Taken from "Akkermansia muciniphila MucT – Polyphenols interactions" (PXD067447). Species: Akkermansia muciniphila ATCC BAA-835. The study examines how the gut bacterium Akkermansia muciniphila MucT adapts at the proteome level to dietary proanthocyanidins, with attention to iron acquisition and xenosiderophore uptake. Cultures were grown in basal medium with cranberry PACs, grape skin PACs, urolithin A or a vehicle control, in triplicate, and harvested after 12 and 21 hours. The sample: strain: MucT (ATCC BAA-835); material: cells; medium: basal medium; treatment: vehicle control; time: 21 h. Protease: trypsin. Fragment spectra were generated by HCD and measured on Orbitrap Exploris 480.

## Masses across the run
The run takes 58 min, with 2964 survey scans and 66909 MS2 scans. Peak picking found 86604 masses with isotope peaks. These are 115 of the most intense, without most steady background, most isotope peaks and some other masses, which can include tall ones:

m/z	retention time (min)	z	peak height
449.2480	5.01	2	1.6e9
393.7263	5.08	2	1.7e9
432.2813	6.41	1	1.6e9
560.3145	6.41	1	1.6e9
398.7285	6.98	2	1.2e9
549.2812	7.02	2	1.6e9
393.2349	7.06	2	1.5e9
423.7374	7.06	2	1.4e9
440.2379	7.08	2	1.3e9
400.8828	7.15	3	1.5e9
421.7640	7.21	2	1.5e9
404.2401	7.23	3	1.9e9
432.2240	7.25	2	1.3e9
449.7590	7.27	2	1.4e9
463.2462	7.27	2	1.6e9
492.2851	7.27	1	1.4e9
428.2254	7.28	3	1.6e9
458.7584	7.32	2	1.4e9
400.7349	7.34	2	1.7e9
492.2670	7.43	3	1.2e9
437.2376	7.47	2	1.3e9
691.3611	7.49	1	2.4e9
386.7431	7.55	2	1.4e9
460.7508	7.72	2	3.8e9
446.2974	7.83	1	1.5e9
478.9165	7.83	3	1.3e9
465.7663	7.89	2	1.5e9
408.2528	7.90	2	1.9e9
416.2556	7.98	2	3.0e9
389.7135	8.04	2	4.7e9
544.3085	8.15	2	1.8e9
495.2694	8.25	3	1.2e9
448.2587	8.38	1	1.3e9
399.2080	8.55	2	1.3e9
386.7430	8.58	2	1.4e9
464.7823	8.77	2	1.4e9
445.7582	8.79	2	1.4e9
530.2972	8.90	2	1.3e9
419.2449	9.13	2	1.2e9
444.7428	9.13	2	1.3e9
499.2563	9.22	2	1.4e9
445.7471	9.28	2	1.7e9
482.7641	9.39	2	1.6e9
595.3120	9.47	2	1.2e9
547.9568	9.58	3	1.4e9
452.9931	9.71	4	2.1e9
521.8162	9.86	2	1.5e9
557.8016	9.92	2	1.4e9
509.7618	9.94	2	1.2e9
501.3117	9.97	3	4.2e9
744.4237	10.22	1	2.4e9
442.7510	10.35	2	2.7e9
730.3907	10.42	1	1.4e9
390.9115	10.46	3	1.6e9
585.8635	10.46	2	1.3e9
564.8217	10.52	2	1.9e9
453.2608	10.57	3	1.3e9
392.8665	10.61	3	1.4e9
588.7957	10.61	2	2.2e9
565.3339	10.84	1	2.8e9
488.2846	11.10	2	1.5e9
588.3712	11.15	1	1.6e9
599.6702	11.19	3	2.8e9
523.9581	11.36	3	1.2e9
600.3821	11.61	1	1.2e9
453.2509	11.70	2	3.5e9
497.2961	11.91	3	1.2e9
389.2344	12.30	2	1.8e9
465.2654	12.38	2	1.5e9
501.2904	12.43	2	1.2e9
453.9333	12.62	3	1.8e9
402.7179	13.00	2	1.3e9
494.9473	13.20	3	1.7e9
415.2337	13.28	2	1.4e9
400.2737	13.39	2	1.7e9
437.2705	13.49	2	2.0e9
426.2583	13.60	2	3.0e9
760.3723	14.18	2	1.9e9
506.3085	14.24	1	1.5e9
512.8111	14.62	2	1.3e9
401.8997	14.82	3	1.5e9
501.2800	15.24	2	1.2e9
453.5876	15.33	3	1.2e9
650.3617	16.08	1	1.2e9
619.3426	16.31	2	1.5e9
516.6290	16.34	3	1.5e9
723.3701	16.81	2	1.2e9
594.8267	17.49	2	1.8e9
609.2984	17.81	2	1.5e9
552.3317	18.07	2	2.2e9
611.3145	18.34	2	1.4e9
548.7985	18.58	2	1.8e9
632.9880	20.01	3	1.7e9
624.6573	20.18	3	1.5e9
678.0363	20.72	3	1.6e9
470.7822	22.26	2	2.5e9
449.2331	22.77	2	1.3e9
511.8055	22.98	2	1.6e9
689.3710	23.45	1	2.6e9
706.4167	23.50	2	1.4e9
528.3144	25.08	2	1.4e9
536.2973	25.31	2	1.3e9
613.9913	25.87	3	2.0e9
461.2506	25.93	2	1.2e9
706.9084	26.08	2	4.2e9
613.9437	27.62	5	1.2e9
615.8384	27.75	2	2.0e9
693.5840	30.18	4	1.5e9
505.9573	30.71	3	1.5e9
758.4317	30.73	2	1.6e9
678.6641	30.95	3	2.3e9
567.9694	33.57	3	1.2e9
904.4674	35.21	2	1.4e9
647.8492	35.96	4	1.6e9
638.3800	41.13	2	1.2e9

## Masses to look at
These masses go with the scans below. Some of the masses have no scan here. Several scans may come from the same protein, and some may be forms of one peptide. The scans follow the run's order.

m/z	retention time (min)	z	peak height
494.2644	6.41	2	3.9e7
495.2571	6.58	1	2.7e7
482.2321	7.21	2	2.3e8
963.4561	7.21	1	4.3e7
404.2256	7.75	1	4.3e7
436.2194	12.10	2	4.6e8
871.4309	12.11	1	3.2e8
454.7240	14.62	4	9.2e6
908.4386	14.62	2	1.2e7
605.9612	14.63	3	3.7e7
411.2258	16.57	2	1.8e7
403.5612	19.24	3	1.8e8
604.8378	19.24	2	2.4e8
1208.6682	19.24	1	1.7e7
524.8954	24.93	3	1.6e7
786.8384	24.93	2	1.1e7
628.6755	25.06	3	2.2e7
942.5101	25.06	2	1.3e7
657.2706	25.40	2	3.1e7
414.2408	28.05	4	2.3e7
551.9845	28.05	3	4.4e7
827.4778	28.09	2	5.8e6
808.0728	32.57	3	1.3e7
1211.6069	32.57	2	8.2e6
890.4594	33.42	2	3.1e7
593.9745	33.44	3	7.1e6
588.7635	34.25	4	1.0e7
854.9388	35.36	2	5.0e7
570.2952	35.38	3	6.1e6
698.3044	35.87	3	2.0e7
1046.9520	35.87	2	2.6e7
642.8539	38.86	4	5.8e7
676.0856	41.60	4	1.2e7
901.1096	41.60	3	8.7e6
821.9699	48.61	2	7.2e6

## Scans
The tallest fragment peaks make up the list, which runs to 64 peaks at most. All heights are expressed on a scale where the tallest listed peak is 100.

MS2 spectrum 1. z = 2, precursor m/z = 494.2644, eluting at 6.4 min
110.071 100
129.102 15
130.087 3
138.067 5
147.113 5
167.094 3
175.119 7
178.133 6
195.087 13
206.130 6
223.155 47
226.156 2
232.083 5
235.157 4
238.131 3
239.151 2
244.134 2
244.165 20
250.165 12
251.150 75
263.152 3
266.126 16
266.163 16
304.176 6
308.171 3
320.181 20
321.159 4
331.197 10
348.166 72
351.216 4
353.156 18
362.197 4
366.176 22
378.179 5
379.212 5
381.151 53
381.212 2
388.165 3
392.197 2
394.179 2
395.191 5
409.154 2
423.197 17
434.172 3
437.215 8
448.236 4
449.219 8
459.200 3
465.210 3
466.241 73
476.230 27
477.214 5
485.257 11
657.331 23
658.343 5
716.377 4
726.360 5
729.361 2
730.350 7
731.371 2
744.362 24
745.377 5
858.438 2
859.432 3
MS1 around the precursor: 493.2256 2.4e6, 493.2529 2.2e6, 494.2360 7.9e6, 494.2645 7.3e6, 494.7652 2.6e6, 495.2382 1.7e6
Labelled peaks:
mz,ion
147.113,y1 +K
244.165,y2 +P
331.197,y3 +S
657.331,b6
744.362,b7 +S
129.102,y1-H2O
130.087,y1-NH3
226.156,y2-H2O
239.151,b2-NH3
485.257,parent-H2O++
Call: VRTNADSPK
Est. probability: 0.90
Not ruled out: none
Source protein: Pyruvate, phosphate dikinase (Amuc_1974, B2UNS1)

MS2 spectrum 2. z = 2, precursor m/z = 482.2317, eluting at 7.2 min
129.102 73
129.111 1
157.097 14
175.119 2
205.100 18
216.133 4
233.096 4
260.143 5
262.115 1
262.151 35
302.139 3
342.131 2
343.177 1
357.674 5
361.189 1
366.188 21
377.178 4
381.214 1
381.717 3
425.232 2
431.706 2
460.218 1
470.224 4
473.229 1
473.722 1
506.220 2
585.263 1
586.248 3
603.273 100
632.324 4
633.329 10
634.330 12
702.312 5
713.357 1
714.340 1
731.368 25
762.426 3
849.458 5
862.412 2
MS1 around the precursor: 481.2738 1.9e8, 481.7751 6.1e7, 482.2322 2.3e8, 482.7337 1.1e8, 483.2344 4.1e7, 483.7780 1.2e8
Labelled peaks:
mz,ion
175.119,y1 +R
262.151,y2 +S
377.178,y3 +D
506.220,y4 +E
603.273,y5 +P
302.139,y5++
731.368,y6 +K
366.188,y6++
862.412,y7 +M
431.706,y7++
233.096,b2 +TM
361.189,b3 +K
702.312,b6 +PED
585.263,y5-H2O
586.248,y5-NH3
713.357,y6-H2O
714.340,y6-NH3
357.674,y6-NH3++
343.177,b3-H2O
205.100,a2
473.229,parent-H2O++
473.722,parent-NH3++
260.143,int MK
342.131,int PED
470.224,int KPED
Call: TMKPEDSR
Est. probability: 0.99
Not ruled out: none
Source protein: Pyruvate, phosphate dikinase (Amuc_1974, B2UNS1)

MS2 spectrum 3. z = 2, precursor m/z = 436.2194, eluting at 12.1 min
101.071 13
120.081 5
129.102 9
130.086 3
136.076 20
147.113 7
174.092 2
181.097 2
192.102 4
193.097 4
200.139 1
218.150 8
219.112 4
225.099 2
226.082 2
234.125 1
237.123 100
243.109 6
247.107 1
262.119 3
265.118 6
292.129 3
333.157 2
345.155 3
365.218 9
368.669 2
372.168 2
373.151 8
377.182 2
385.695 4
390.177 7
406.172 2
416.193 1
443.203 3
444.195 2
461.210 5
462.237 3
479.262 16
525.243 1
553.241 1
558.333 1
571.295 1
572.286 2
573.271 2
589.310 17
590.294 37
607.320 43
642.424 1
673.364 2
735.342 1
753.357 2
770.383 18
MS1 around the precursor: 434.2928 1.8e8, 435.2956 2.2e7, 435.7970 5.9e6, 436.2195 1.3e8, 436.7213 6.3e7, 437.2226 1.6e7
Labelled peaks:
mz,ion
147.113,y1 +K
218.150,y2 +A
365.218,y3 +F
479.262,y4 +N
607.320,y5 +Q
770.383,y6 +Y
385.695,y6++
265.118,b2 +TY
129.102,y1-H2O
130.086,y1-NH3
200.139,y2-H2O
462.237,y4-NH3
590.294,y5-NH3
753.357,y6-NH3
377.182,y6-NH3++
247.107,b2-H2O
237.123,a2
219.112,int FA
234.125,int NF-CO
243.109,int QN
262.119,int NF
292.129,int YQ
333.157,int NFA
390.177,int QNF
406.172,int YQN
553.241,int YQNF
101.071,imm Q
120.081,imm F
136.076,imm Y
Call: TYQNFAK
Est. probability: 0.99
Not ruled out: none
Source protein: Pyruvate, phosphate dikinase (Amuc_1974, B2UNS1)

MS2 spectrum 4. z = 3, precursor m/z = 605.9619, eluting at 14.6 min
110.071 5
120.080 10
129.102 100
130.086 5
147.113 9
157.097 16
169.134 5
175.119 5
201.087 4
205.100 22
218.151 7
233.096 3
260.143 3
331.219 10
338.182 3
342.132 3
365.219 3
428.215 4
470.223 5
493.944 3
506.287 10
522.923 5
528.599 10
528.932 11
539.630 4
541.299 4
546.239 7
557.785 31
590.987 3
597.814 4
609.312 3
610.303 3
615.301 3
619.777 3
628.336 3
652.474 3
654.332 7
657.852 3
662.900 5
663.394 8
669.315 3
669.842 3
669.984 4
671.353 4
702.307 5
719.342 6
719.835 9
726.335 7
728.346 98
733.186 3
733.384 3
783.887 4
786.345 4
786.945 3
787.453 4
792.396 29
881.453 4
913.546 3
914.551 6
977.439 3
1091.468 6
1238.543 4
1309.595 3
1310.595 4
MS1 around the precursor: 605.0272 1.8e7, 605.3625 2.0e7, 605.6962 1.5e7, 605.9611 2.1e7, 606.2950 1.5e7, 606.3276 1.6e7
Against scan 2, the neutral mass is about 852.42 Da heavier. Recurring here: that scan's b2 and b6. Moved by the same mass, divided by the ion's charge: scan 2's y5++ to 728.346 (y12++ here), y6++ to 792.396 (y13++ here).
Labelled peaks:
mz,ion
147.113,y1 +K
218.151,y2 +A
365.219,y3 +F
557.785,y9++
615.301,y10++ +D
728.346,y12++ +PE
792.396,y13++ +K
528.599,y13+++
233.096,b2 +TM
702.307,b6
669.315,b11++
726.335,b12++ +N
129.102,y1-H2O
130.086,y1-NH3
719.342,y12-H2O++
719.835,y12-NH3++
783.887,y13-NH3++
205.100,a2
260.143,int MK
342.132,int PED
470.223,int KPED
120.080,imm F
528.932,y13+++ 13C
Call: TMKPEDSRTYQNFAK
Est. probability: 0.99
Not ruled out: none
Source protein: Pyruvate, phosphate dikinase (Amuc_1974, B2UNS1)

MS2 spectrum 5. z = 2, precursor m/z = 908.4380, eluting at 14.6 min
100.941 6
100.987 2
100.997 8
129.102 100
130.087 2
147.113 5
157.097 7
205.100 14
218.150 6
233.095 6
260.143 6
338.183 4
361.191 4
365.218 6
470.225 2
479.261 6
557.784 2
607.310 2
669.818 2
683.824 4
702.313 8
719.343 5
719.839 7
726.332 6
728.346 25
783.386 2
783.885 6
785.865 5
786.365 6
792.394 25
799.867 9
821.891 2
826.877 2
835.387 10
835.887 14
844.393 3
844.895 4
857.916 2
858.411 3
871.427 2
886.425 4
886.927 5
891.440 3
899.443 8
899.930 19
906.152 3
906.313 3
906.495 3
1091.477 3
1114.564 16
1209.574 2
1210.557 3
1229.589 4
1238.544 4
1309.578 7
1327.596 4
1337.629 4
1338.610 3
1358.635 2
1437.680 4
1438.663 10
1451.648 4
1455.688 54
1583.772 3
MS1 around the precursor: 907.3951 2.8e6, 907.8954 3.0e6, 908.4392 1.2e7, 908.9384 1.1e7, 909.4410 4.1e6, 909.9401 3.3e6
The same neutral mass as scan 4, at another charge and at about the same time. Shared peaks include that scan's b6, b12++, y1, y2, y3, y9++, y12++ and y13++.
Labelled peaks:
mz,ion
147.113,y1 +K
218.150,y2 +A
365.218,y3 +F
479.261,y4 +N
871.427,y7 +TYQ
1114.564,y9 +SR
557.784,y9++
1229.589,y10 +D
1358.635,y11 +E
1455.688,y12 +P
728.346,y12++
1583.772,y13 +K
792.394,y13++
857.916,y14++ +M
233.095,b2 +TM
361.191,b3 +K
702.313,b6 +PED
1451.648,b12
726.332,b12++
799.867,b13++ +F
835.387,b14++ +A
129.102,y1-H2O
130.087,y1-NH3
1437.680,y12-H2O
1438.663,y12-NH3
719.343,y12-H2O++
719.839,y12-NH3++
783.386,y13-H2O++
783.885,y13-NH3++
826.877,b14-NH3++
205.100,a2
899.930,parent-NH3++
260.143,int MK
470.225,int KPED
835.887,b14++ 13C
858.411,y14++ 13C
Call: TMKPEDSRTYQNFAK
Est. probability: 0.99
Not ruled out: none
Source protein: Pyruvate, phosphate dikinase (Amuc_1974, B2UNS1)

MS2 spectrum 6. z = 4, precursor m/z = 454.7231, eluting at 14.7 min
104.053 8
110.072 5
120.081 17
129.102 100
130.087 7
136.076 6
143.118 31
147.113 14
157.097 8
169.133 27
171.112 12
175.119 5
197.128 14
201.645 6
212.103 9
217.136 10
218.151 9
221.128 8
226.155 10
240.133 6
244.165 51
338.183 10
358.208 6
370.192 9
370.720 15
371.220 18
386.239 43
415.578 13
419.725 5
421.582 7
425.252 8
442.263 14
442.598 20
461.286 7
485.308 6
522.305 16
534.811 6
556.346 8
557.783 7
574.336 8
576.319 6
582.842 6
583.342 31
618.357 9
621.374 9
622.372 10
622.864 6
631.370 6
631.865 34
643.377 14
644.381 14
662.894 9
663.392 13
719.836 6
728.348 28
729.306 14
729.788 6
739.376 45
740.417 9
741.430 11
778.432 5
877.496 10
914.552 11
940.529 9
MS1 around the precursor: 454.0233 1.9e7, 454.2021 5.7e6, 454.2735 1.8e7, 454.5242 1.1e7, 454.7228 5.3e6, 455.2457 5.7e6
The same neutral mass as scan 4, in a different charge state and at about the same time. Recurring here: scan 4's y1, y2, y9++ and y12++.
Labelled peaks:
mz,ion
147.113,y1 +K
218.151,y2 +A
240.133,y4++ +NF
557.783,y9++
728.348,y12++ +PED
129.102,y1-H2O
130.087,y1-NH3
719.836,y12-NH3++
104.053,imm M
120.081,imm F
136.076,imm Y
Call: TMKPEDSRTYQNFAK
Est. probability: 0.90
Not ruled out: none
Source protein: Pyruvate, phosphate dikinase (Amuc_1974, B2UNS1)

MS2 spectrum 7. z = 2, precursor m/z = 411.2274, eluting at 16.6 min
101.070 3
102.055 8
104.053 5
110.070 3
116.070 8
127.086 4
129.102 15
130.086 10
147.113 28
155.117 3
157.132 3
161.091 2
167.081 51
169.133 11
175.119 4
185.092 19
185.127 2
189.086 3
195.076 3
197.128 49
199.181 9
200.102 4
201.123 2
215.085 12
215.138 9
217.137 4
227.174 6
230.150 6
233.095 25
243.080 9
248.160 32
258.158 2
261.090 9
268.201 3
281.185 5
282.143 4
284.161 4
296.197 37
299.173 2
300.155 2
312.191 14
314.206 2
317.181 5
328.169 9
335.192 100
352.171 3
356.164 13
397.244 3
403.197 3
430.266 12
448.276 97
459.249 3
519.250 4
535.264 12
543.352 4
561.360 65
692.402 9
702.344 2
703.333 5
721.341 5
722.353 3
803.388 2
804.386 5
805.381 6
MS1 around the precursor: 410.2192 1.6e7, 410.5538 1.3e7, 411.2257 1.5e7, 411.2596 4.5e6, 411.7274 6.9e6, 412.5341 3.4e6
Labelled peaks:
mz,ion
147.113,y1 +K
248.160,y2 +T
335.192,y3 +S
448.276,y4 +L
561.360,y5 +I
281.185,y5++
692.402,y6 +M
261.090,b2 +EM
129.102,y1-H2O
130.086,y1-NH3
230.150,y2-H2O
317.181,y3-H2O
430.266,y4-H2O
543.352,y5-H2O
243.080,b2-H2O
356.164,b3-H2O
102.055,a1
233.095,a2
161.091,int ST-CO
189.086,int ST
199.181,int IL-CO
201.123,int LS
227.174,int IL
296.197,int ILS-H2O
314.206,int ILS
104.053,imm M
Call: EMILSTK
Est. probability: 0.99
Not ruled out: none
Source protein: Pyruvate, phosphate dikinase (Amuc_1974, B2UNS1)

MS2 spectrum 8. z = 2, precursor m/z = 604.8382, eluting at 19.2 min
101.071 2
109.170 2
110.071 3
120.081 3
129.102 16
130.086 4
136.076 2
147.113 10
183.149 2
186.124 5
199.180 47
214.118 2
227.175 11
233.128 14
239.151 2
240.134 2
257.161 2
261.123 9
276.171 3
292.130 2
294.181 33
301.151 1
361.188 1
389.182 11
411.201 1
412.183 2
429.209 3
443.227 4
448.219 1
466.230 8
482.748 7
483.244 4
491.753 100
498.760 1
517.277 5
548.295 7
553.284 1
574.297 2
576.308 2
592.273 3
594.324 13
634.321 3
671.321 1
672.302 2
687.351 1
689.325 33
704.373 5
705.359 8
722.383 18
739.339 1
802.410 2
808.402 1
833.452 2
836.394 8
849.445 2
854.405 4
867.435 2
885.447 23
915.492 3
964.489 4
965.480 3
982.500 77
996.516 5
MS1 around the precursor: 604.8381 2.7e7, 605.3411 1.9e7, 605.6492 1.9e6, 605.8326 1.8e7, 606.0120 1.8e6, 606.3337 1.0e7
Labelled peaks:
mz,ion
147.113,y1 +K
294.181,y2 +F
466.230,y4 +GD
594.324,y5 +K
722.383,y6 +Q
885.447,y7 +Y
443.227,y7++
982.500,y8 +P
491.753,y8++
548.295,y9++ +L
227.175,b2 +LL
915.492,b8
129.102,y1-H2O
130.086,y1-NH3
276.171,y2-H2O
448.219,y4-H2O
704.373,y6-H2O
705.359,y6-NH3
867.435,y7-H2O
964.489,y8-H2O
965.480,y8-NH3
482.748,y8-H2O++
483.244,y8-NH3++
199.180,a2
186.124,int KG
233.128,int PY-CO
257.161,int QK
261.123,int PY
292.130,int YQ
301.151,int KGD
389.182,int PYQ
429.209,int QKGD
517.277,int PYQK
574.297,int PYQKG
689.325,int PYQKGD
101.071,imm Q
120.081,imm F
136.076,imm Y
Call: LLPYQKGDFK
Est. probability: 0.99
Not ruled out: none
Source protein: Pyruvate, phosphate dikinase (Amuc_1974, B2UNS1)

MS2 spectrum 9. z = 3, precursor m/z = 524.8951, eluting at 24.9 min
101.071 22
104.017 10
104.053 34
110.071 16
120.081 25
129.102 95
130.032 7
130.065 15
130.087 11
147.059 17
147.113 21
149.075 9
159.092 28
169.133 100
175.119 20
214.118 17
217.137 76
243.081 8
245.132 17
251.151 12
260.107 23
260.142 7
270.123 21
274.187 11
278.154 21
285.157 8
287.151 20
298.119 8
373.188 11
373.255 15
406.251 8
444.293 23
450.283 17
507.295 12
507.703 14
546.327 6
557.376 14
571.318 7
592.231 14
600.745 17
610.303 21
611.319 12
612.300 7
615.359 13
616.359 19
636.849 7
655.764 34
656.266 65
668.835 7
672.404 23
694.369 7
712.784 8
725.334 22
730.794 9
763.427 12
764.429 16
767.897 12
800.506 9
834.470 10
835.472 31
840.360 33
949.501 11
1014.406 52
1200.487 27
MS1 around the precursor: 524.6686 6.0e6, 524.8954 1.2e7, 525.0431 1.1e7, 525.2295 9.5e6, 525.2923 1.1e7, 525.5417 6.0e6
Labelled peaks:
mz,ion
147.113,y1 +K
278.154,y2 +M
406.251,y3 +K
507.295,y4 +T
610.303,y5 +C
725.334,y6 +D
840.360,y7 +D
1014.406,y8 +C(pam)
507.703,y8++
1200.487,y9 +W
600.745,y9++
245.132,b2 +LM
373.188,b3 +Q
129.102,y1-H2O
130.087,y1-NH3
260.142,y2-H2O
592.231,y9-NH3++
655.764,y10-H2O++
656.266,y10-NH3++
217.137,a2
260.107,int MQ
101.071,imm Q
104.053,imm M
159.092,imm W
Call: LMQWC(pam)DDCTKMK
Est. probability: 0.90
Not ruled out: none
Source protein: Pyruvate, phosphate dikinase (Amuc_1974, B2UNS1)

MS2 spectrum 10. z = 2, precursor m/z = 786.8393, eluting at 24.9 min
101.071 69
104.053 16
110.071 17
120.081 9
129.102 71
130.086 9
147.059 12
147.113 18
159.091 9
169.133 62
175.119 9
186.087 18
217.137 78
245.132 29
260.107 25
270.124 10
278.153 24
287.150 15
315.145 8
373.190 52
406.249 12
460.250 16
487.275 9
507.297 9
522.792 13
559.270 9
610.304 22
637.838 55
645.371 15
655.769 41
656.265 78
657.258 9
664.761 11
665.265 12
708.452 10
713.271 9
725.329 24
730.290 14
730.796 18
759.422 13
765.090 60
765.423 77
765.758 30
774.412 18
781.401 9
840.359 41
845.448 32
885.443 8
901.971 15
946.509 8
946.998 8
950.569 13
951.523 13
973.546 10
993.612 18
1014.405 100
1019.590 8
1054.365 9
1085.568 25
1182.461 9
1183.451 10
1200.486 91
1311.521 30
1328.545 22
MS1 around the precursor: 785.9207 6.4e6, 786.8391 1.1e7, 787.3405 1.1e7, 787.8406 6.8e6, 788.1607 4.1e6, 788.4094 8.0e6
Same neutral mass as scan 9, in a different charge state and at about the same time. Shared peaks include scan 9's y2, y3, y4, y5, y6, y7, y8 and y9.
Labelled peaks:
mz,ion
147.113,y1 +K
278.153,y2 +M
406.249,y3 +K
507.297,y4 +T
610.304,y5 +C
725.329,y6 +D
840.359,y7 +D
1014.405,y8 +C(pam)
1200.486,y9 +W
1328.545,y10 +Q
730.290,y11++ +M
245.132,b2 +LM
373.190,b3 +Q
559.270,b4 +W
129.102,y1-H2O
130.086,y1-NH3
1183.451,y9-NH3
1311.521,y10-NH3
655.769,y10-H2O++
656.265,y10-NH3++
217.137,a2
260.107,int MQ
287.150,int QW-CO
315.145,int QW
101.071,imm Q
104.053,imm M
159.091,imm W
730.796,y11++ 13C
Call: LMQWC(pam)DDCTKMK
Est. probability: 0.90
Not ruled out: none
Source protein: Pyruvate, phosphate dikinase (Amuc_1974, B2UNS1)

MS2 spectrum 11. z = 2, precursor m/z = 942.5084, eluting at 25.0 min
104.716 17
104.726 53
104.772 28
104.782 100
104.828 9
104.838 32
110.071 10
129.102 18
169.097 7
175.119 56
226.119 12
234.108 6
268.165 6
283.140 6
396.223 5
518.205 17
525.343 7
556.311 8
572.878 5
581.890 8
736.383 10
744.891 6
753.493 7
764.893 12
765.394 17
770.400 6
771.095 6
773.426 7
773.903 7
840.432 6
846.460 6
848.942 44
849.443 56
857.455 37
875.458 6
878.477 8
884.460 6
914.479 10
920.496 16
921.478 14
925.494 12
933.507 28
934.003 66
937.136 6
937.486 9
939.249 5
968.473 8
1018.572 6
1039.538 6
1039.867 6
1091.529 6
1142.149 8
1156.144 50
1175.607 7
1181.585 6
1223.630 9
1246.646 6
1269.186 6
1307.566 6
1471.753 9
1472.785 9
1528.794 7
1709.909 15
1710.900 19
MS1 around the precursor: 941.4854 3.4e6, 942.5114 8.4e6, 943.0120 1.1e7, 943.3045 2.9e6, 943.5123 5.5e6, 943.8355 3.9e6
Labelled peaks:
mz,ion
175.119,y1 +R
765.394,y6
878.477,y7 +I
744.891,y14++
857.455,y17++ +PAG
268.165,b3 +GLP
396.223,b5 +AG
1709.909,b18
1175.607,y10-NH3
1246.646,y11-NH3
1471.753,y14-NH3
736.383,y14-NH3++
1528.794,y15-NH3
764.893,y15-NH3++
848.942,y17-NH3++
846.460,b18-H2O++
933.507,parent-H2O++
934.003,parent-NH3++
226.119,int PAG
283.140,int AGPG
849.443,y17-NH3++ 13C
1710.900,b18 13C
Call: GLPAGPGAATGRIYLNAER
Est. probability: 0.90
Not ruled out: none
Source protein: Pyruvate, phosphate dikinase (Amuc_1974, B2UNS1)

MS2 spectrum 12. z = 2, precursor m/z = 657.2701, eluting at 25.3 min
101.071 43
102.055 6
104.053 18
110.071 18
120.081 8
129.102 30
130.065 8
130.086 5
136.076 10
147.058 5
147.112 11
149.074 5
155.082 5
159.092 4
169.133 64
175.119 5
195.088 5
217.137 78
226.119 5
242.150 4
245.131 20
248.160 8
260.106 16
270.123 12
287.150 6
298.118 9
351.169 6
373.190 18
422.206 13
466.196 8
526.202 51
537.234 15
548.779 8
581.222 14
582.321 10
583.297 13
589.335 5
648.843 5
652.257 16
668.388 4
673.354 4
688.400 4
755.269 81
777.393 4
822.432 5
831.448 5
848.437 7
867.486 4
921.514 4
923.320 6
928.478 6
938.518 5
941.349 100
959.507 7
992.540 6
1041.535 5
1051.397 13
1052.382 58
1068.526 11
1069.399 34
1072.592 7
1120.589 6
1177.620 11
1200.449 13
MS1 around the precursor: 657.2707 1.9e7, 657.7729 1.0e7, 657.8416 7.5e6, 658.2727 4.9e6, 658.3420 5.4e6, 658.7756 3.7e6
Against scan 9, the neutral mass is about 259.14 Da lighter. The peaks in common include scan 9's b2, b3 and y1. Moved by the same mass: scan 9's y4 to 248.160 (y2 here), y8 to 755.269 (y6 here), y9 to 941.349 (y7 here).
Labelled peaks:
mz,ion
147.112,y1 +K
248.160,y2 +T
422.206,y3 +C(pam)
537.234,y4 +D
652.257,y5 +D
755.269,y6 +C
941.349,y7 +W
1069.399,y8 +Q
1200.449,y9 +M
245.131,b2 +LM
373.190,b3 +Q
129.102,y1-H2O
130.086,y1-NH3
1051.397,y8-H2O
1052.382,y8-NH3
526.202,y8-H2O++
217.137,a2
260.106,int MQ
101.071,imm Q
104.053,imm M
159.092,imm W
Call: LMQWCDDC(pam)TK
Est. probability: 0.75
Not ruled out: none
Source protein: Pyruvate, phosphate dikinase (Amuc_1974, B2UNS1), if the peptide is right

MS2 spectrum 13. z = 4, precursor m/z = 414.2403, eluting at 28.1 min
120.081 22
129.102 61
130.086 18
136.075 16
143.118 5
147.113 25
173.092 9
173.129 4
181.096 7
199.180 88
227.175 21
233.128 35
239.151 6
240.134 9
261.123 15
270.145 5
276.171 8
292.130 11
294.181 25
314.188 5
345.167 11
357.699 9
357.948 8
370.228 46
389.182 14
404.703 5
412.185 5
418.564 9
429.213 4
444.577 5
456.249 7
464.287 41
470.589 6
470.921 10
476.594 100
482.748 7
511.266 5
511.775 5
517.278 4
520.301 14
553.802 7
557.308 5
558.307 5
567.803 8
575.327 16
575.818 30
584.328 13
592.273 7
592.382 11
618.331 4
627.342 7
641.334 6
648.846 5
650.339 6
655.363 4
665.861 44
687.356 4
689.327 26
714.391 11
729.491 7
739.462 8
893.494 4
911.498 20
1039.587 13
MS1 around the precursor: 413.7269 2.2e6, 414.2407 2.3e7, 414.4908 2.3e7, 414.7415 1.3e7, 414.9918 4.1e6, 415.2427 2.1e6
Against scan 8, the neutral mass is about 445.27 Da heavier. Recurring here: that scan's b2, y1 and y2. Moved by the same mass, divided by the ion's charge: scan 8's y4 to 911.498 (y8 here), y5 to 1039.587 (y9 here), y7++ to 665.861 (y11++ here), y8++ to 714.391 (y12++ here).
Labelled peaks:
mz,ion
147.113,y1 +K
294.181,y2 +F
464.287,y4 +GI
592.382,y5 +K
370.228,y6++ +F
911.498,y8 +GD
456.249,y8++
1039.587,y9 +K
520.301,y9++
584.328,y10++ +Q
665.861,y11++ +Y
714.391,y12++ +P
476.594,y12+++
357.699,y12++++
227.175,b2 +LL
129.102,y1-H2O
130.086,y1-NH3
276.171,y2-H2O
893.494,y8-H2O
575.327,y10-H2O++
575.818,y10-NH3++
199.180,a2
233.128,int PY-CO
261.123,int PY
292.130,int YQ
389.182,int PYQ
517.278,int PYQK
689.327,int PYQKGD
120.081,imm F
136.075,imm Y
357.948,y12++++ 13C
Call: LLPYQKGDFKGIFK
Est. probability: 0.99
Not ruled out: none
Source protein: Pyruvate, phosphate dikinase (Amuc_1974, B2UNS1)

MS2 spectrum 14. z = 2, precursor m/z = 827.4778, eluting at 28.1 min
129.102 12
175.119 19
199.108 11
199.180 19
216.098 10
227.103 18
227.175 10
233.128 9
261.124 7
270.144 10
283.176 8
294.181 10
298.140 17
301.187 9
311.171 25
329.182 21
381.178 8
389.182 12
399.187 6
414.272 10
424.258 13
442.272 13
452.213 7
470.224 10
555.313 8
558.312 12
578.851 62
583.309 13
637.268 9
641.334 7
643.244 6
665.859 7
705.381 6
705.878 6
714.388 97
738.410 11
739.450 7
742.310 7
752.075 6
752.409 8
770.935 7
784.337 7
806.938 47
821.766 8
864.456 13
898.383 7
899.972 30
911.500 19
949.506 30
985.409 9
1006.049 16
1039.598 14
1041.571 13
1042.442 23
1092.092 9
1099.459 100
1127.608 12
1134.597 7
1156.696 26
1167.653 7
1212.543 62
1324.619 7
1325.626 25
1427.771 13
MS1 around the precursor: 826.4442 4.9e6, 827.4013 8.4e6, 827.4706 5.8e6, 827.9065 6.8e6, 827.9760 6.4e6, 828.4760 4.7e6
The same neutral mass as scan 13, at another charge and at about the same time. Shared peaks include scan 13's b2, y2, y8, y9, y11++ and y12++.
Labelled peaks:
mz,ion
294.181,y2 +FK
739.450,y6
911.500,y8 +GD
1039.598,y9 +K
1167.653,y10 +Q
665.859,y11++ +Y
1427.771,y12 +P
714.388,y12++
770.935,y13++ +L
227.175,b2 +LL
129.102,y1-H2O
705.381,y12-H2O++
705.878,y12-NH3++
199.180,a2
389.182,int PYQ
Call: LLPYQKGDFKGIFK
Est. probability: 0.90
Not ruled out: none
Source protein: Pyruvate, phosphate dikinase (Amuc_1974, B2UNS1)

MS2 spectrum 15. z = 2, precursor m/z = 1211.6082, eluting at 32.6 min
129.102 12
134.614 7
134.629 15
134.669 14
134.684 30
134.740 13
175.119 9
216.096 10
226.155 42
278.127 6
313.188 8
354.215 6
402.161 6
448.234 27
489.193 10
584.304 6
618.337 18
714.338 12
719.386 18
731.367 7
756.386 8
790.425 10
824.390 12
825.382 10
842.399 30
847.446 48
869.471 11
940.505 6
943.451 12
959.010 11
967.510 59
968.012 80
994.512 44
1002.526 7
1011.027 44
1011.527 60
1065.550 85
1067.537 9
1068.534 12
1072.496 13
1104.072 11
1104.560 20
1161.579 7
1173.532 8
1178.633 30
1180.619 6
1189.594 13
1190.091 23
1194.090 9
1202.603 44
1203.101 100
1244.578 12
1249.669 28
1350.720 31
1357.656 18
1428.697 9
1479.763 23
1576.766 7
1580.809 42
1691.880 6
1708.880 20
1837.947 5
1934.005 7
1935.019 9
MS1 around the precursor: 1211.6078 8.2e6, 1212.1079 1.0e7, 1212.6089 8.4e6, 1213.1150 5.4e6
Labelled peaks:
mz,ion
175.119,y1 +R
278.127,y2 +C
448.234,y4 +GL
618.337,y6 +GI
719.386,y7 +T
790.425,y8 +A
847.446,y9 +G
994.512,y10 +F
1065.550,y11 +A
1178.633,y12 +I
1249.669,y13 +A
1350.720,y14 +T
1479.763,y15 +E
1580.809,y16 +T
1708.880,y17 +Q
1934.005,y19 +PK
967.510,y19++
1011.027,y20++ +S
1068.534,y21++ +D
1104.072,y22++ +A
216.096,b2 +TN
402.161,b4 +AD
489.193,b5 +S
714.338,b7 +PK
842.399,b8 +Q
943.451,b9 +T
1072.496,b10 +E
1173.532,b11 +T
1244.578,b12 +A
1357.656,b13 +I
1428.697,b14 +A
824.390,b8-H2O
825.382,b8-NH3
1202.603,parent-H2O++
1203.101,parent-NH3++
226.155,int PK
313.188,int SPK
354.215,int PKQ
584.304,int PKQTE
968.012,y19++ 13C
1011.527,y20++ 13C
1935.019,y19 13C
Call: TNADSPKQTETAIAFGATGIGLCR
Est. probability: 0.99
Not ruled out: none
Source protein: Pyruvate, phosphate dikinase (Amuc_1974, B2UNS1)

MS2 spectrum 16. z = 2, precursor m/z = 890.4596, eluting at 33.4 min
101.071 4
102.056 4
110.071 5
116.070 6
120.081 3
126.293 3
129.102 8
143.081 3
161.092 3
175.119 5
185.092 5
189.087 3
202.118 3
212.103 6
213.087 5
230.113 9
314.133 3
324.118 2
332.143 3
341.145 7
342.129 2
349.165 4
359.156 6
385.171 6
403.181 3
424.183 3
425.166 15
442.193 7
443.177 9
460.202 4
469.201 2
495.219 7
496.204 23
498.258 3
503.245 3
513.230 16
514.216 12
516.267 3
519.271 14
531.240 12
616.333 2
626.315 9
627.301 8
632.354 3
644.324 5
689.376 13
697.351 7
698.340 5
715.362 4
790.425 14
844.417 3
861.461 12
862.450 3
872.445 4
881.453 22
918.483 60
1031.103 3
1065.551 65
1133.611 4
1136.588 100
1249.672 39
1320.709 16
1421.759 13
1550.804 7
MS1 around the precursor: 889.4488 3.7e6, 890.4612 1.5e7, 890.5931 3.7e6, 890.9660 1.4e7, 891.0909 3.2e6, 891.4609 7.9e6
Relative to scan 15, the neutral mass is about 642.30 Da lighter. The peaks in common include that scan's y1. Shifted by that mass: that scan's b11 to 531.240 (b5 here), b13 to 715.362 (b7 here).
Labelled peaks:
mz,ion
175.119,y1 +R
349.165,y2 +C(pam)
519.271,y4 +GL
632.354,y5 +I
689.376,y6 +G
790.425,y7 +T
861.461,y8 +A
918.483,y9 +G
1065.551,y10 +F
1136.588,y11 +A
1249.672,y12 +I
1320.709,y13 +A
1421.759,y14 +T
1550.804,y15 +E
230.113,b2 +QT
359.156,b3 +E
460.202,b4 +T
531.240,b5 +A
644.324,b6 +I
715.362,b7 +A
332.143,y2-NH3
616.333,y12-H2O++
212.103,b2-H2O
213.087,b2-NH3
341.145,b3-H2O
342.129,b3-NH3
442.193,b4-H2O
443.177,b4-NH3
513.230,b5-H2O
514.216,b5-NH3
626.315,b6-H2O
627.301,b6-NH3
697.351,b7-H2O
698.340,b7-NH3
844.417,b8-H2O
101.071,a1
202.118,a2
503.245,a5
881.453,parent-H2O++
403.181,int TETA
102.056,imm E
120.081,imm F
Call: QTETAIAFGATGIGLC(pam)R
Est. probability: 0.90
Not ruled out: none
Source protein: Pyruvate, phosphate dikinase (Amuc_1974, B2UNS1)

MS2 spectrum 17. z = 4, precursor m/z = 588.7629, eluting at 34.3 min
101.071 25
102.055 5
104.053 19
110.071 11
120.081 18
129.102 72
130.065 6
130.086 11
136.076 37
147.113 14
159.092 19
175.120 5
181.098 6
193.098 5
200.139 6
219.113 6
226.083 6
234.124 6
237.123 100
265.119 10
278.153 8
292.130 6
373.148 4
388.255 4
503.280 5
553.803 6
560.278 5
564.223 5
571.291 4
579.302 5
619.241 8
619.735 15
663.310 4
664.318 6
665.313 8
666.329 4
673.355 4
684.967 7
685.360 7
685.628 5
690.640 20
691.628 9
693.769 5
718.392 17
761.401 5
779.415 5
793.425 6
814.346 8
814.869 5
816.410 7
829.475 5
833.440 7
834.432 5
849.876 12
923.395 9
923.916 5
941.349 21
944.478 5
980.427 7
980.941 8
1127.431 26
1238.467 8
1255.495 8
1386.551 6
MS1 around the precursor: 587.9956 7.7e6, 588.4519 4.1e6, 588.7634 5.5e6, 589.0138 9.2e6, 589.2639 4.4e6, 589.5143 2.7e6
Labelled peaks:
mz,ion
147.113,y1 +K
941.349,y8
1127.431,y9 +W
564.223,y9++
1255.495,y10 +Q
1386.551,y11 +M
693.769,y11++
814.346,y13++ +KL
849.876,y14++ +A
923.395,y15++ +F
980.427,y16++ +N
265.119,b2 +TY
129.102,y1-H2O
130.086,y1-NH3
1238.467,y10-NH3
619.241,y10-H2O++
619.735,y10-NH3++
237.123,a2
200.139,int AK
219.113,int FA
292.130,int YQ
101.071,imm Q
104.053,imm M
120.081,imm F
136.076,imm Y
159.092,imm W
Call: TYQNFAKLMQWCDDCT(-h2o)KM(ox)K
Est. probability: 0.55
Not ruled out: TYQNFAKLMQWCD(-h2o)DCTKM(ox)K (0.15); TYQNFAKLMQWCDD(-h2o)CTKM(ox)K (0.15)
These differ only in where the modification sits.
Source protein: Pyruvate, phosphate dikinase (Amuc_1974, B2UNS1)

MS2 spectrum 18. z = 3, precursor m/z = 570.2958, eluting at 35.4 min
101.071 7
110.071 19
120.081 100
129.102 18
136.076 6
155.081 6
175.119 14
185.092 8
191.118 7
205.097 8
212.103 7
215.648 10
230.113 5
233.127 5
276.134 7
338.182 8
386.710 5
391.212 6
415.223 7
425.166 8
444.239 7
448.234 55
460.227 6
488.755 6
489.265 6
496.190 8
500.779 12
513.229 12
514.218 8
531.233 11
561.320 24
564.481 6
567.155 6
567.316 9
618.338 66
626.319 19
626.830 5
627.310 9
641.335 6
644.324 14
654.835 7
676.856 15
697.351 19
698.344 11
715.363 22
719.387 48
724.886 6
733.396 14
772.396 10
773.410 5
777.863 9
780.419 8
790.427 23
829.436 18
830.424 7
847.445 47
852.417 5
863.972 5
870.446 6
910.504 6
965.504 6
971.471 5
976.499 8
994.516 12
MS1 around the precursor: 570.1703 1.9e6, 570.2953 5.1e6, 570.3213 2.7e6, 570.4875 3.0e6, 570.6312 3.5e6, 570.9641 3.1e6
Against scan 16, this peptide measures about 71.04 Da lighter. Recurring here: scan 16's b2, b6, b7 and y1. Moved by the same mass: that scan's y4 to 448.234, y5 to 561.320, y6 to 618.338, y7 to 719.387, y8 to 790.427.
Labelled peaks:
mz,ion
175.119,y1 +R
391.212,y3 +LC
448.234,y4 +G
561.320,y5 +I
618.338,y6 +G
719.387,y7 +T
790.427,y8 +A
847.445,y9 +G
994.516,y10 +F
230.113,b2 +QT
644.324,b6
715.363,b7 +A
386.710,y8-H2O++
829.436,y9-H2O
830.424,y9-NH3
415.223,y9-H2O++
976.499,y10-H2O
488.755,y10-H2O++
212.103,b2-H2O
513.229,b5-H2O
514.218,b5-NH3
626.319,b6-H2O
697.351,b7-H2O
101.071,a1
205.097,int FG
276.134,int AFG
120.081,imm F
Call: QTETAIAFGATGIGLCR
Est. probability: 0.99
Not ruled out: none
Source protein: Pyruvate, phosphate dikinase (Amuc_1974, B2UNS1)

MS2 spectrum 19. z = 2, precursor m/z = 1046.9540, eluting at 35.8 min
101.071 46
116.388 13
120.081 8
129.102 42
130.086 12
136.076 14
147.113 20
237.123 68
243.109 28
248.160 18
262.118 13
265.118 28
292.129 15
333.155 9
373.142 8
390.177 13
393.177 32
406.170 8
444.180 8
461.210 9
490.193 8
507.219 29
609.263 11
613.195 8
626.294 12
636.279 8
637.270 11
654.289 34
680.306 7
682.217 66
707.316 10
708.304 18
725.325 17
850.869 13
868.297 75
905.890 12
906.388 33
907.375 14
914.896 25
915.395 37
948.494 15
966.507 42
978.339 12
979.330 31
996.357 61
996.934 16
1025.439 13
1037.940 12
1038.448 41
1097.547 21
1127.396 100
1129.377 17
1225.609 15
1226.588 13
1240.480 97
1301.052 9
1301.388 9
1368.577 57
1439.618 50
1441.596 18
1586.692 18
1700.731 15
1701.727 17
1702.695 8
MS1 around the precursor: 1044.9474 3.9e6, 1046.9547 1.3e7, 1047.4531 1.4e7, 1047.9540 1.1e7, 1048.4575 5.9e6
Against scan 3, the neutral mass is about 1221.47 Da heavier. Recurring here: scan 3's b2 and y1. Shifted by that mass: scan 3's y2 to 1439.618 (y12 here), y3 to 1586.692 (y13 here), y4 to 1700.731 (y14 here).
Labelled peaks:
mz,ion
147.113,y1 +K
333.155,y3 +CT(-h2o)
868.297,y7
996.357,y8 +Q
1127.396,y9 +M
1240.480,y10 +L
1368.577,y11 +K
1439.618,y12 +A
1586.692,y13 +F
1700.731,y14 +N
850.869,y14++
914.896,y15++ +Q
265.118,b2 +TY
393.177,b3 +Q
507.219,b4 +N
654.289,b5 +F
725.325,b6 +A
966.507,b8 +KL
1097.547,b9 +M
1225.609,b10 +Q
129.102,y1-H2O
130.086,y1-NH3
978.339,y8-H2O
979.330,y8-NH3
905.890,y15-H2O++
906.388,y15-NH3++
490.193,b4-NH3
636.279,b5-H2O
637.270,b5-NH3
707.316,b6-H2O
708.304,b6-NH3
948.494,b8-H2O
237.123,a2
626.294,a5
1037.940,parent-H2O++
1038.448,parent-NH3++
243.109,int QN
262.118,int NF
292.129,int YQ
390.177,int QNF
406.170,int YQN
101.071,imm Q
120.081,imm F
136.076,imm Y
915.395,y15++ 13C
1701.727,y14 13C
Call: TYQNFAKLMQW(ox)CDDCT(-h2o)K
Est. probability: 0.90
Not ruled out: none
Source protein: Pyruvate, phosphate dikinase (Amuc_1974, B2UNS1)

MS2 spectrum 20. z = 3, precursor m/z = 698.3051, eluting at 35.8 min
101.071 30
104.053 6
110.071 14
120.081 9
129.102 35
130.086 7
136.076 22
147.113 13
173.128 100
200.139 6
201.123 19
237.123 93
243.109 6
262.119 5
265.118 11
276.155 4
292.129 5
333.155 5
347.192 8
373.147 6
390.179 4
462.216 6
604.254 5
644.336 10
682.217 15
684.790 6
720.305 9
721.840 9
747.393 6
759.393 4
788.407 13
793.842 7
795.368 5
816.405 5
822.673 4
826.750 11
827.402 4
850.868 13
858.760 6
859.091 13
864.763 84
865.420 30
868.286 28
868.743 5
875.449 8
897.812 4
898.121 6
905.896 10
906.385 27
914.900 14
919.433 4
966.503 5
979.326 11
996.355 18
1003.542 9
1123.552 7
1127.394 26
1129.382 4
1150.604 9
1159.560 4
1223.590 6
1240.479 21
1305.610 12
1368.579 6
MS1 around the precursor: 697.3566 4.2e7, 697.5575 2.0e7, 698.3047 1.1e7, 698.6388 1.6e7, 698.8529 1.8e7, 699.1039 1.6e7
The same neutral mass as scan 19, at another charge and at about the same time. Recurring here: that scan's y1, y3, y8, y9, y10, y11, y14++ and y15++.
Labelled peaks:
mz,ion
147.113,y1 +K
333.155,y3 +CT(-h2o)
996.355,y8
1127.394,y9 +M
1240.479,y10 +L
1368.579,y11 +K
684.790,y11++
720.305,y12++ +A
793.842,y13++ +F
850.868,y14++ +N
914.900,y15++ +Q
265.118,b2 +TY
966.503,b8
129.102,y1-H2O
130.086,y1-NH3
979.326,y8-NH3
905.896,y15-H2O++
906.385,y15-NH3++
237.123,a2
390.179,int QNF
101.071,imm Q
104.053,imm M
120.081,imm F
136.076,imm Y
Call: TYQNFAKLMQW(ox)CDDCT(-h2o)K
Est. probability: 0.90
Not ruled out: none
Source protein: Pyruvate, phosphate dikinase (Amuc_1974, B2UNS1)

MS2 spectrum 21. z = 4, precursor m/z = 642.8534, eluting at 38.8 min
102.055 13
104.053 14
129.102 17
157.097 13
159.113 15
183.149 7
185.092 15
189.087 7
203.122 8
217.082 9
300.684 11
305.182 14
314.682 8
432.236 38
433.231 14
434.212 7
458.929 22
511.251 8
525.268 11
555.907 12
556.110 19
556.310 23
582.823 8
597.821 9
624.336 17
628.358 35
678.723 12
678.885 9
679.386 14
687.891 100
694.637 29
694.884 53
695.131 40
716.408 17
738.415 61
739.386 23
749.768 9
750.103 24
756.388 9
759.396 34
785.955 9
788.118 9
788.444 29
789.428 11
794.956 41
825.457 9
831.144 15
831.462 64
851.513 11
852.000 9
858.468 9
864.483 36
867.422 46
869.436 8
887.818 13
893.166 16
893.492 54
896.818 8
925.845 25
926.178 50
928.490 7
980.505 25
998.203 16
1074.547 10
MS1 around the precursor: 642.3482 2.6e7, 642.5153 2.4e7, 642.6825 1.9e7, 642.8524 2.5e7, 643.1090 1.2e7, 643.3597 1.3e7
Labelled peaks:
mz,ion
305.182,y3 +SAK
582.823,y10++
687.891,y12++ +PI
458.929,y12+++
738.415,y13++ +T
794.956,y14++ +L
525.268,b5
624.336,b6 +V
867.422,b8 +DQ
980.505,b9 +L
129.102,y1-H2O
678.885,y12-H2O++
785.955,y14-H2O++
183.149,a2
511.251,int PADQV
102.055,imm E
679.386,y12-H2O++ 13C
Call: IPADQVDQLLTPIFDREAIKSAK
Est. probability: 0.90
Not ruled out: none
Source protein: Pyruvate, phosphate dikinase (Amuc_1974, B2UNS1)

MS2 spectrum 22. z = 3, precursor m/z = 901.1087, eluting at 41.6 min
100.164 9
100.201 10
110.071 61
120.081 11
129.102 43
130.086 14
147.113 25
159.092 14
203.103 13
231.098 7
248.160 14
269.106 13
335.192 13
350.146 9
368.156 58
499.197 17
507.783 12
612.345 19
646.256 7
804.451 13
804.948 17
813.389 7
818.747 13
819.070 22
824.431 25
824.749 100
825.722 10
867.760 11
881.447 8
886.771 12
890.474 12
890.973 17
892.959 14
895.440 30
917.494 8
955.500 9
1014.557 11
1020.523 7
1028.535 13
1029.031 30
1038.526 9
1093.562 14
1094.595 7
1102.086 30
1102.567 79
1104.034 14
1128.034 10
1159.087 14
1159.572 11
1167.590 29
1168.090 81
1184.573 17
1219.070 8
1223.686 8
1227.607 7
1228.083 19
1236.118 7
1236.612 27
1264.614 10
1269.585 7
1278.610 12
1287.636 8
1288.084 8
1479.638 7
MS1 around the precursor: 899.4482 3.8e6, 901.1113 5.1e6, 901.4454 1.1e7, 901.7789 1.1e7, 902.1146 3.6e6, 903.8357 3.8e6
Relative to scan 7, the neutral mass is about 1879.86 Da heavier. The peaks in common include that scan's y1, y2 and y3.
Labelled peaks:
mz,ion
147.113,y1 +K
248.160,y2 +T
335.192,y3 +S
1223.686,y10
612.345,y10++
804.451,y13++ +RID
890.474,y15++ +GD
1028.535,y17++ +FE
1167.590,y19++ +MF
1236.118,y20++ +H
231.098,b2 +TE
368.156,b3 +H
499.197,b4 +M
129.102,y1-H2O
130.086,y1-NH3
1093.562,y18-NH3++
350.146,b3-H2O
1219.070,b20-NH3++
1269.585,b21-NH3++
203.103,a2
895.440,parent-NH3+++
110.071,imm H
120.081,imm F
804.948,y13++ 13C
890.973,y15++ 13C
1029.031,y17++ 13C
Call: TEHMFFEGDRIDFVREMILSTK
Est. probability: 0.90
Not ruled out: none
Source protein: Pyruvate, phosphate dikinase (Amuc_1974, B2UNS1)

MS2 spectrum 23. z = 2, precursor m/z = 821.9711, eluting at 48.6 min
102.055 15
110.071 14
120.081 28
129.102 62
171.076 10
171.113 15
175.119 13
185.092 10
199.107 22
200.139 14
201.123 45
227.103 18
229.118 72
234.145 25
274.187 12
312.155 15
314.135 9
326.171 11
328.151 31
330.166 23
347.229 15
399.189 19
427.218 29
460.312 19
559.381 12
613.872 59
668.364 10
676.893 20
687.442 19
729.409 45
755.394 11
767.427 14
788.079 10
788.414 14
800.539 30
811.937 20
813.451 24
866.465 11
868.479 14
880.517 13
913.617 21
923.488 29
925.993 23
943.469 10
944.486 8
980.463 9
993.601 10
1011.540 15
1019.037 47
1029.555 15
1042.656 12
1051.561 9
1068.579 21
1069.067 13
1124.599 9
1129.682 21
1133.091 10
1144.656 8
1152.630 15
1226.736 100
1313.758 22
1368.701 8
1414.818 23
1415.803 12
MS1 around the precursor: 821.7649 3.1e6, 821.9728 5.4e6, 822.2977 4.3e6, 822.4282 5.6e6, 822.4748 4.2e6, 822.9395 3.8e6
Labelled peaks:
mz,ion
234.145,y2 +SK
347.229,y3 +I
460.312,y4 +L
559.381,y5 +V
687.442,y6 +Q
913.617,y8 +II
1042.656,y9 +E
1129.682,y10 +S
1226.736,y11 +P
613.872,y11++
1313.758,y12 +S
1414.818,y13 +T
229.118,b2 +VE
330.166,b3 +T
129.102,y1-H2O
312.155,b3-H2O
399.189,b4-H2O
201.123,a2
813.451,parent-NH3++
185.092,int SP
314.135,int PSE
668.364,int PSEIIQ
102.055,imm E
Call: VETSPSEIIQVLISK
Est. probability: 0.99
Not ruled out: none
Source protein: Pyruvate, phosphate dikinase (Amuc_1974, B2UNS1)
Likely also present: TPEVWDILEEVTKGHPVMLNR (3+, m/z 821.76): y1 175.119, b2 199.107, b3 328.151, b4 427.218, y6 729.409, y7 866.465, y8 923.488, y10 1152.630

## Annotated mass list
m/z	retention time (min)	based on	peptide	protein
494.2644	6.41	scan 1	VRTNADSPK	Pyruvate, phosphate dikinase (B2UNS1)
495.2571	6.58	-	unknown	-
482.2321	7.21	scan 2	TMKPEDSR	Pyruvate, phosphate dikinase (B2UNS1)
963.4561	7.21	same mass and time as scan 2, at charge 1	TMKPEDSR	Pyruvate, phosphate dikinase (B2UNS1)
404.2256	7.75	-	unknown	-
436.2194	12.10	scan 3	TYQNFAK	Pyruvate, phosphate dikinase (B2UNS1)
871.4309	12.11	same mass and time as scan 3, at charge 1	TYQNFAK	Pyruvate, phosphate dikinase (B2UNS1)
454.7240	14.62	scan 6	TMKPEDSRTYQNFAK	Pyruvate, phosphate dikinase (B2UNS1)
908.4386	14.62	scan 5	TMKPEDSRTYQNFAK	Pyruvate, phosphate dikinase (B2UNS1)
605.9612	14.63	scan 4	TMKPEDSRTYQNFAK	Pyruvate, phosphate dikinase (B2UNS1)
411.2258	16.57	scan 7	EMILSTK	Pyruvate, phosphate dikinase (B2UNS1)
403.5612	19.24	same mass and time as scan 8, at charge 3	LLPYQKGDFK	Pyruvate, phosphate dikinase (B2UNS1)
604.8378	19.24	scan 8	LLPYQKGDFK	Pyruvate, phosphate dikinase (B2UNS1)
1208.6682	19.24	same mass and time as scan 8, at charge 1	LLPYQKGDFK	Pyruvate, phosphate dikinase (B2UNS1)
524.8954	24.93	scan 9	LMQWC(pam)DDCTKMK	Pyruvate, phosphate dikinase (B2UNS1)
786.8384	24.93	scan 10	LMQWC(pam)DDCTKMK	Pyruvate, phosphate dikinase (B2UNS1)
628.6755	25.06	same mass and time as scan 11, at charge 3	GLPAGPGAATGRIYLNAER	Pyruvate, phosphate dikinase (B2UNS1)
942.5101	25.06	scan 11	GLPAGPGAATGRIYLNAER	Pyruvate, phosphate dikinase (B2UNS1)
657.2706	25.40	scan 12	LMQWCDDC(pam)TK (uncertain)	Pyruvate, phosphate dikinase (B2UNS1), if the peptide is right
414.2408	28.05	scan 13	LLPYQKGDFKGIFK	Pyruvate, phosphate dikinase (B2UNS1)
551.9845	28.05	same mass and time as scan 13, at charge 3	LLPYQKGDFKGIFK	Pyruvate, phosphate dikinase (B2UNS1)
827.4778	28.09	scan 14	LLPYQKGDFKGIFK	Pyruvate, phosphate dikinase (B2UNS1)
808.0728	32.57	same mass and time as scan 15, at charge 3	TNADSPKQTETAIAFGATGIGLCR	Pyruvate, phosphate dikinase (B2UNS1)
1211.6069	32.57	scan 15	TNADSPKQTETAIAFGATGIGLCR	Pyruvate, phosphate dikinase (B2UNS1)
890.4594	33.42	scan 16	QTETAIAFGATGIGLC(pam)R	Pyruvate, phosphate dikinase (B2UNS1)
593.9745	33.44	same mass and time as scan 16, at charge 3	QTETAIAFGATGIGLC(pam)R	Pyruvate, phosphate dikinase (B2UNS1)
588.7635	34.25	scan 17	TYQNFAKLMQWCDDCT(-h2o)KM(ox)K (site uncertain)	Pyruvate, phosphate dikinase (B2UNS1)
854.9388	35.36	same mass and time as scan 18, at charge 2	QTETAIAFGATGIGLCR	Pyruvate, phosphate dikinase (B2UNS1)
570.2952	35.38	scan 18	QTETAIAFGATGIGLCR	Pyruvate, phosphate dikinase (B2UNS1)
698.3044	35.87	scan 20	TYQNFAKLMQW(ox)CDDCT(-h2o)K	Pyruvate, phosphate dikinase (B2UNS1)
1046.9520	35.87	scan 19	TYQNFAKLMQW(ox)CDDCT(-h2o)K	Pyruvate, phosphate dikinase (B2UNS1)
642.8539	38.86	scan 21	IPADQVDQLLTPIFDREAIKSAK	Pyruvate, phosphate dikinase (B2UNS1)
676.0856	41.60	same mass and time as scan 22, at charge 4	TEHMFFEGDRIDFVREMILSTK	Pyruvate, phosphate dikinase (B2UNS1)
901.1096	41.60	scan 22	TEHMFFEGDRIDFVREMILSTK	Pyruvate, phosphate dikinase (B2UNS1)
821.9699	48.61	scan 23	VETSPSEIIQVLISK	Pyruvate, phosphate dikinase (B2UNS1)

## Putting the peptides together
- Scans 1, 2, 3, 4, 5, 6, 7, 8, 9, 10, 11, 13, 14, 15, 16, 17, 18, 19, 20, 21, 22 and 23: 16 peptides of Pyruvate, phosphate dikinase (Amuc_1974, B2UNS1). These scans cover residues 392-414, 419-437, 534-623 and 634-647 of its 914 residues. Scan 12 may belong here too.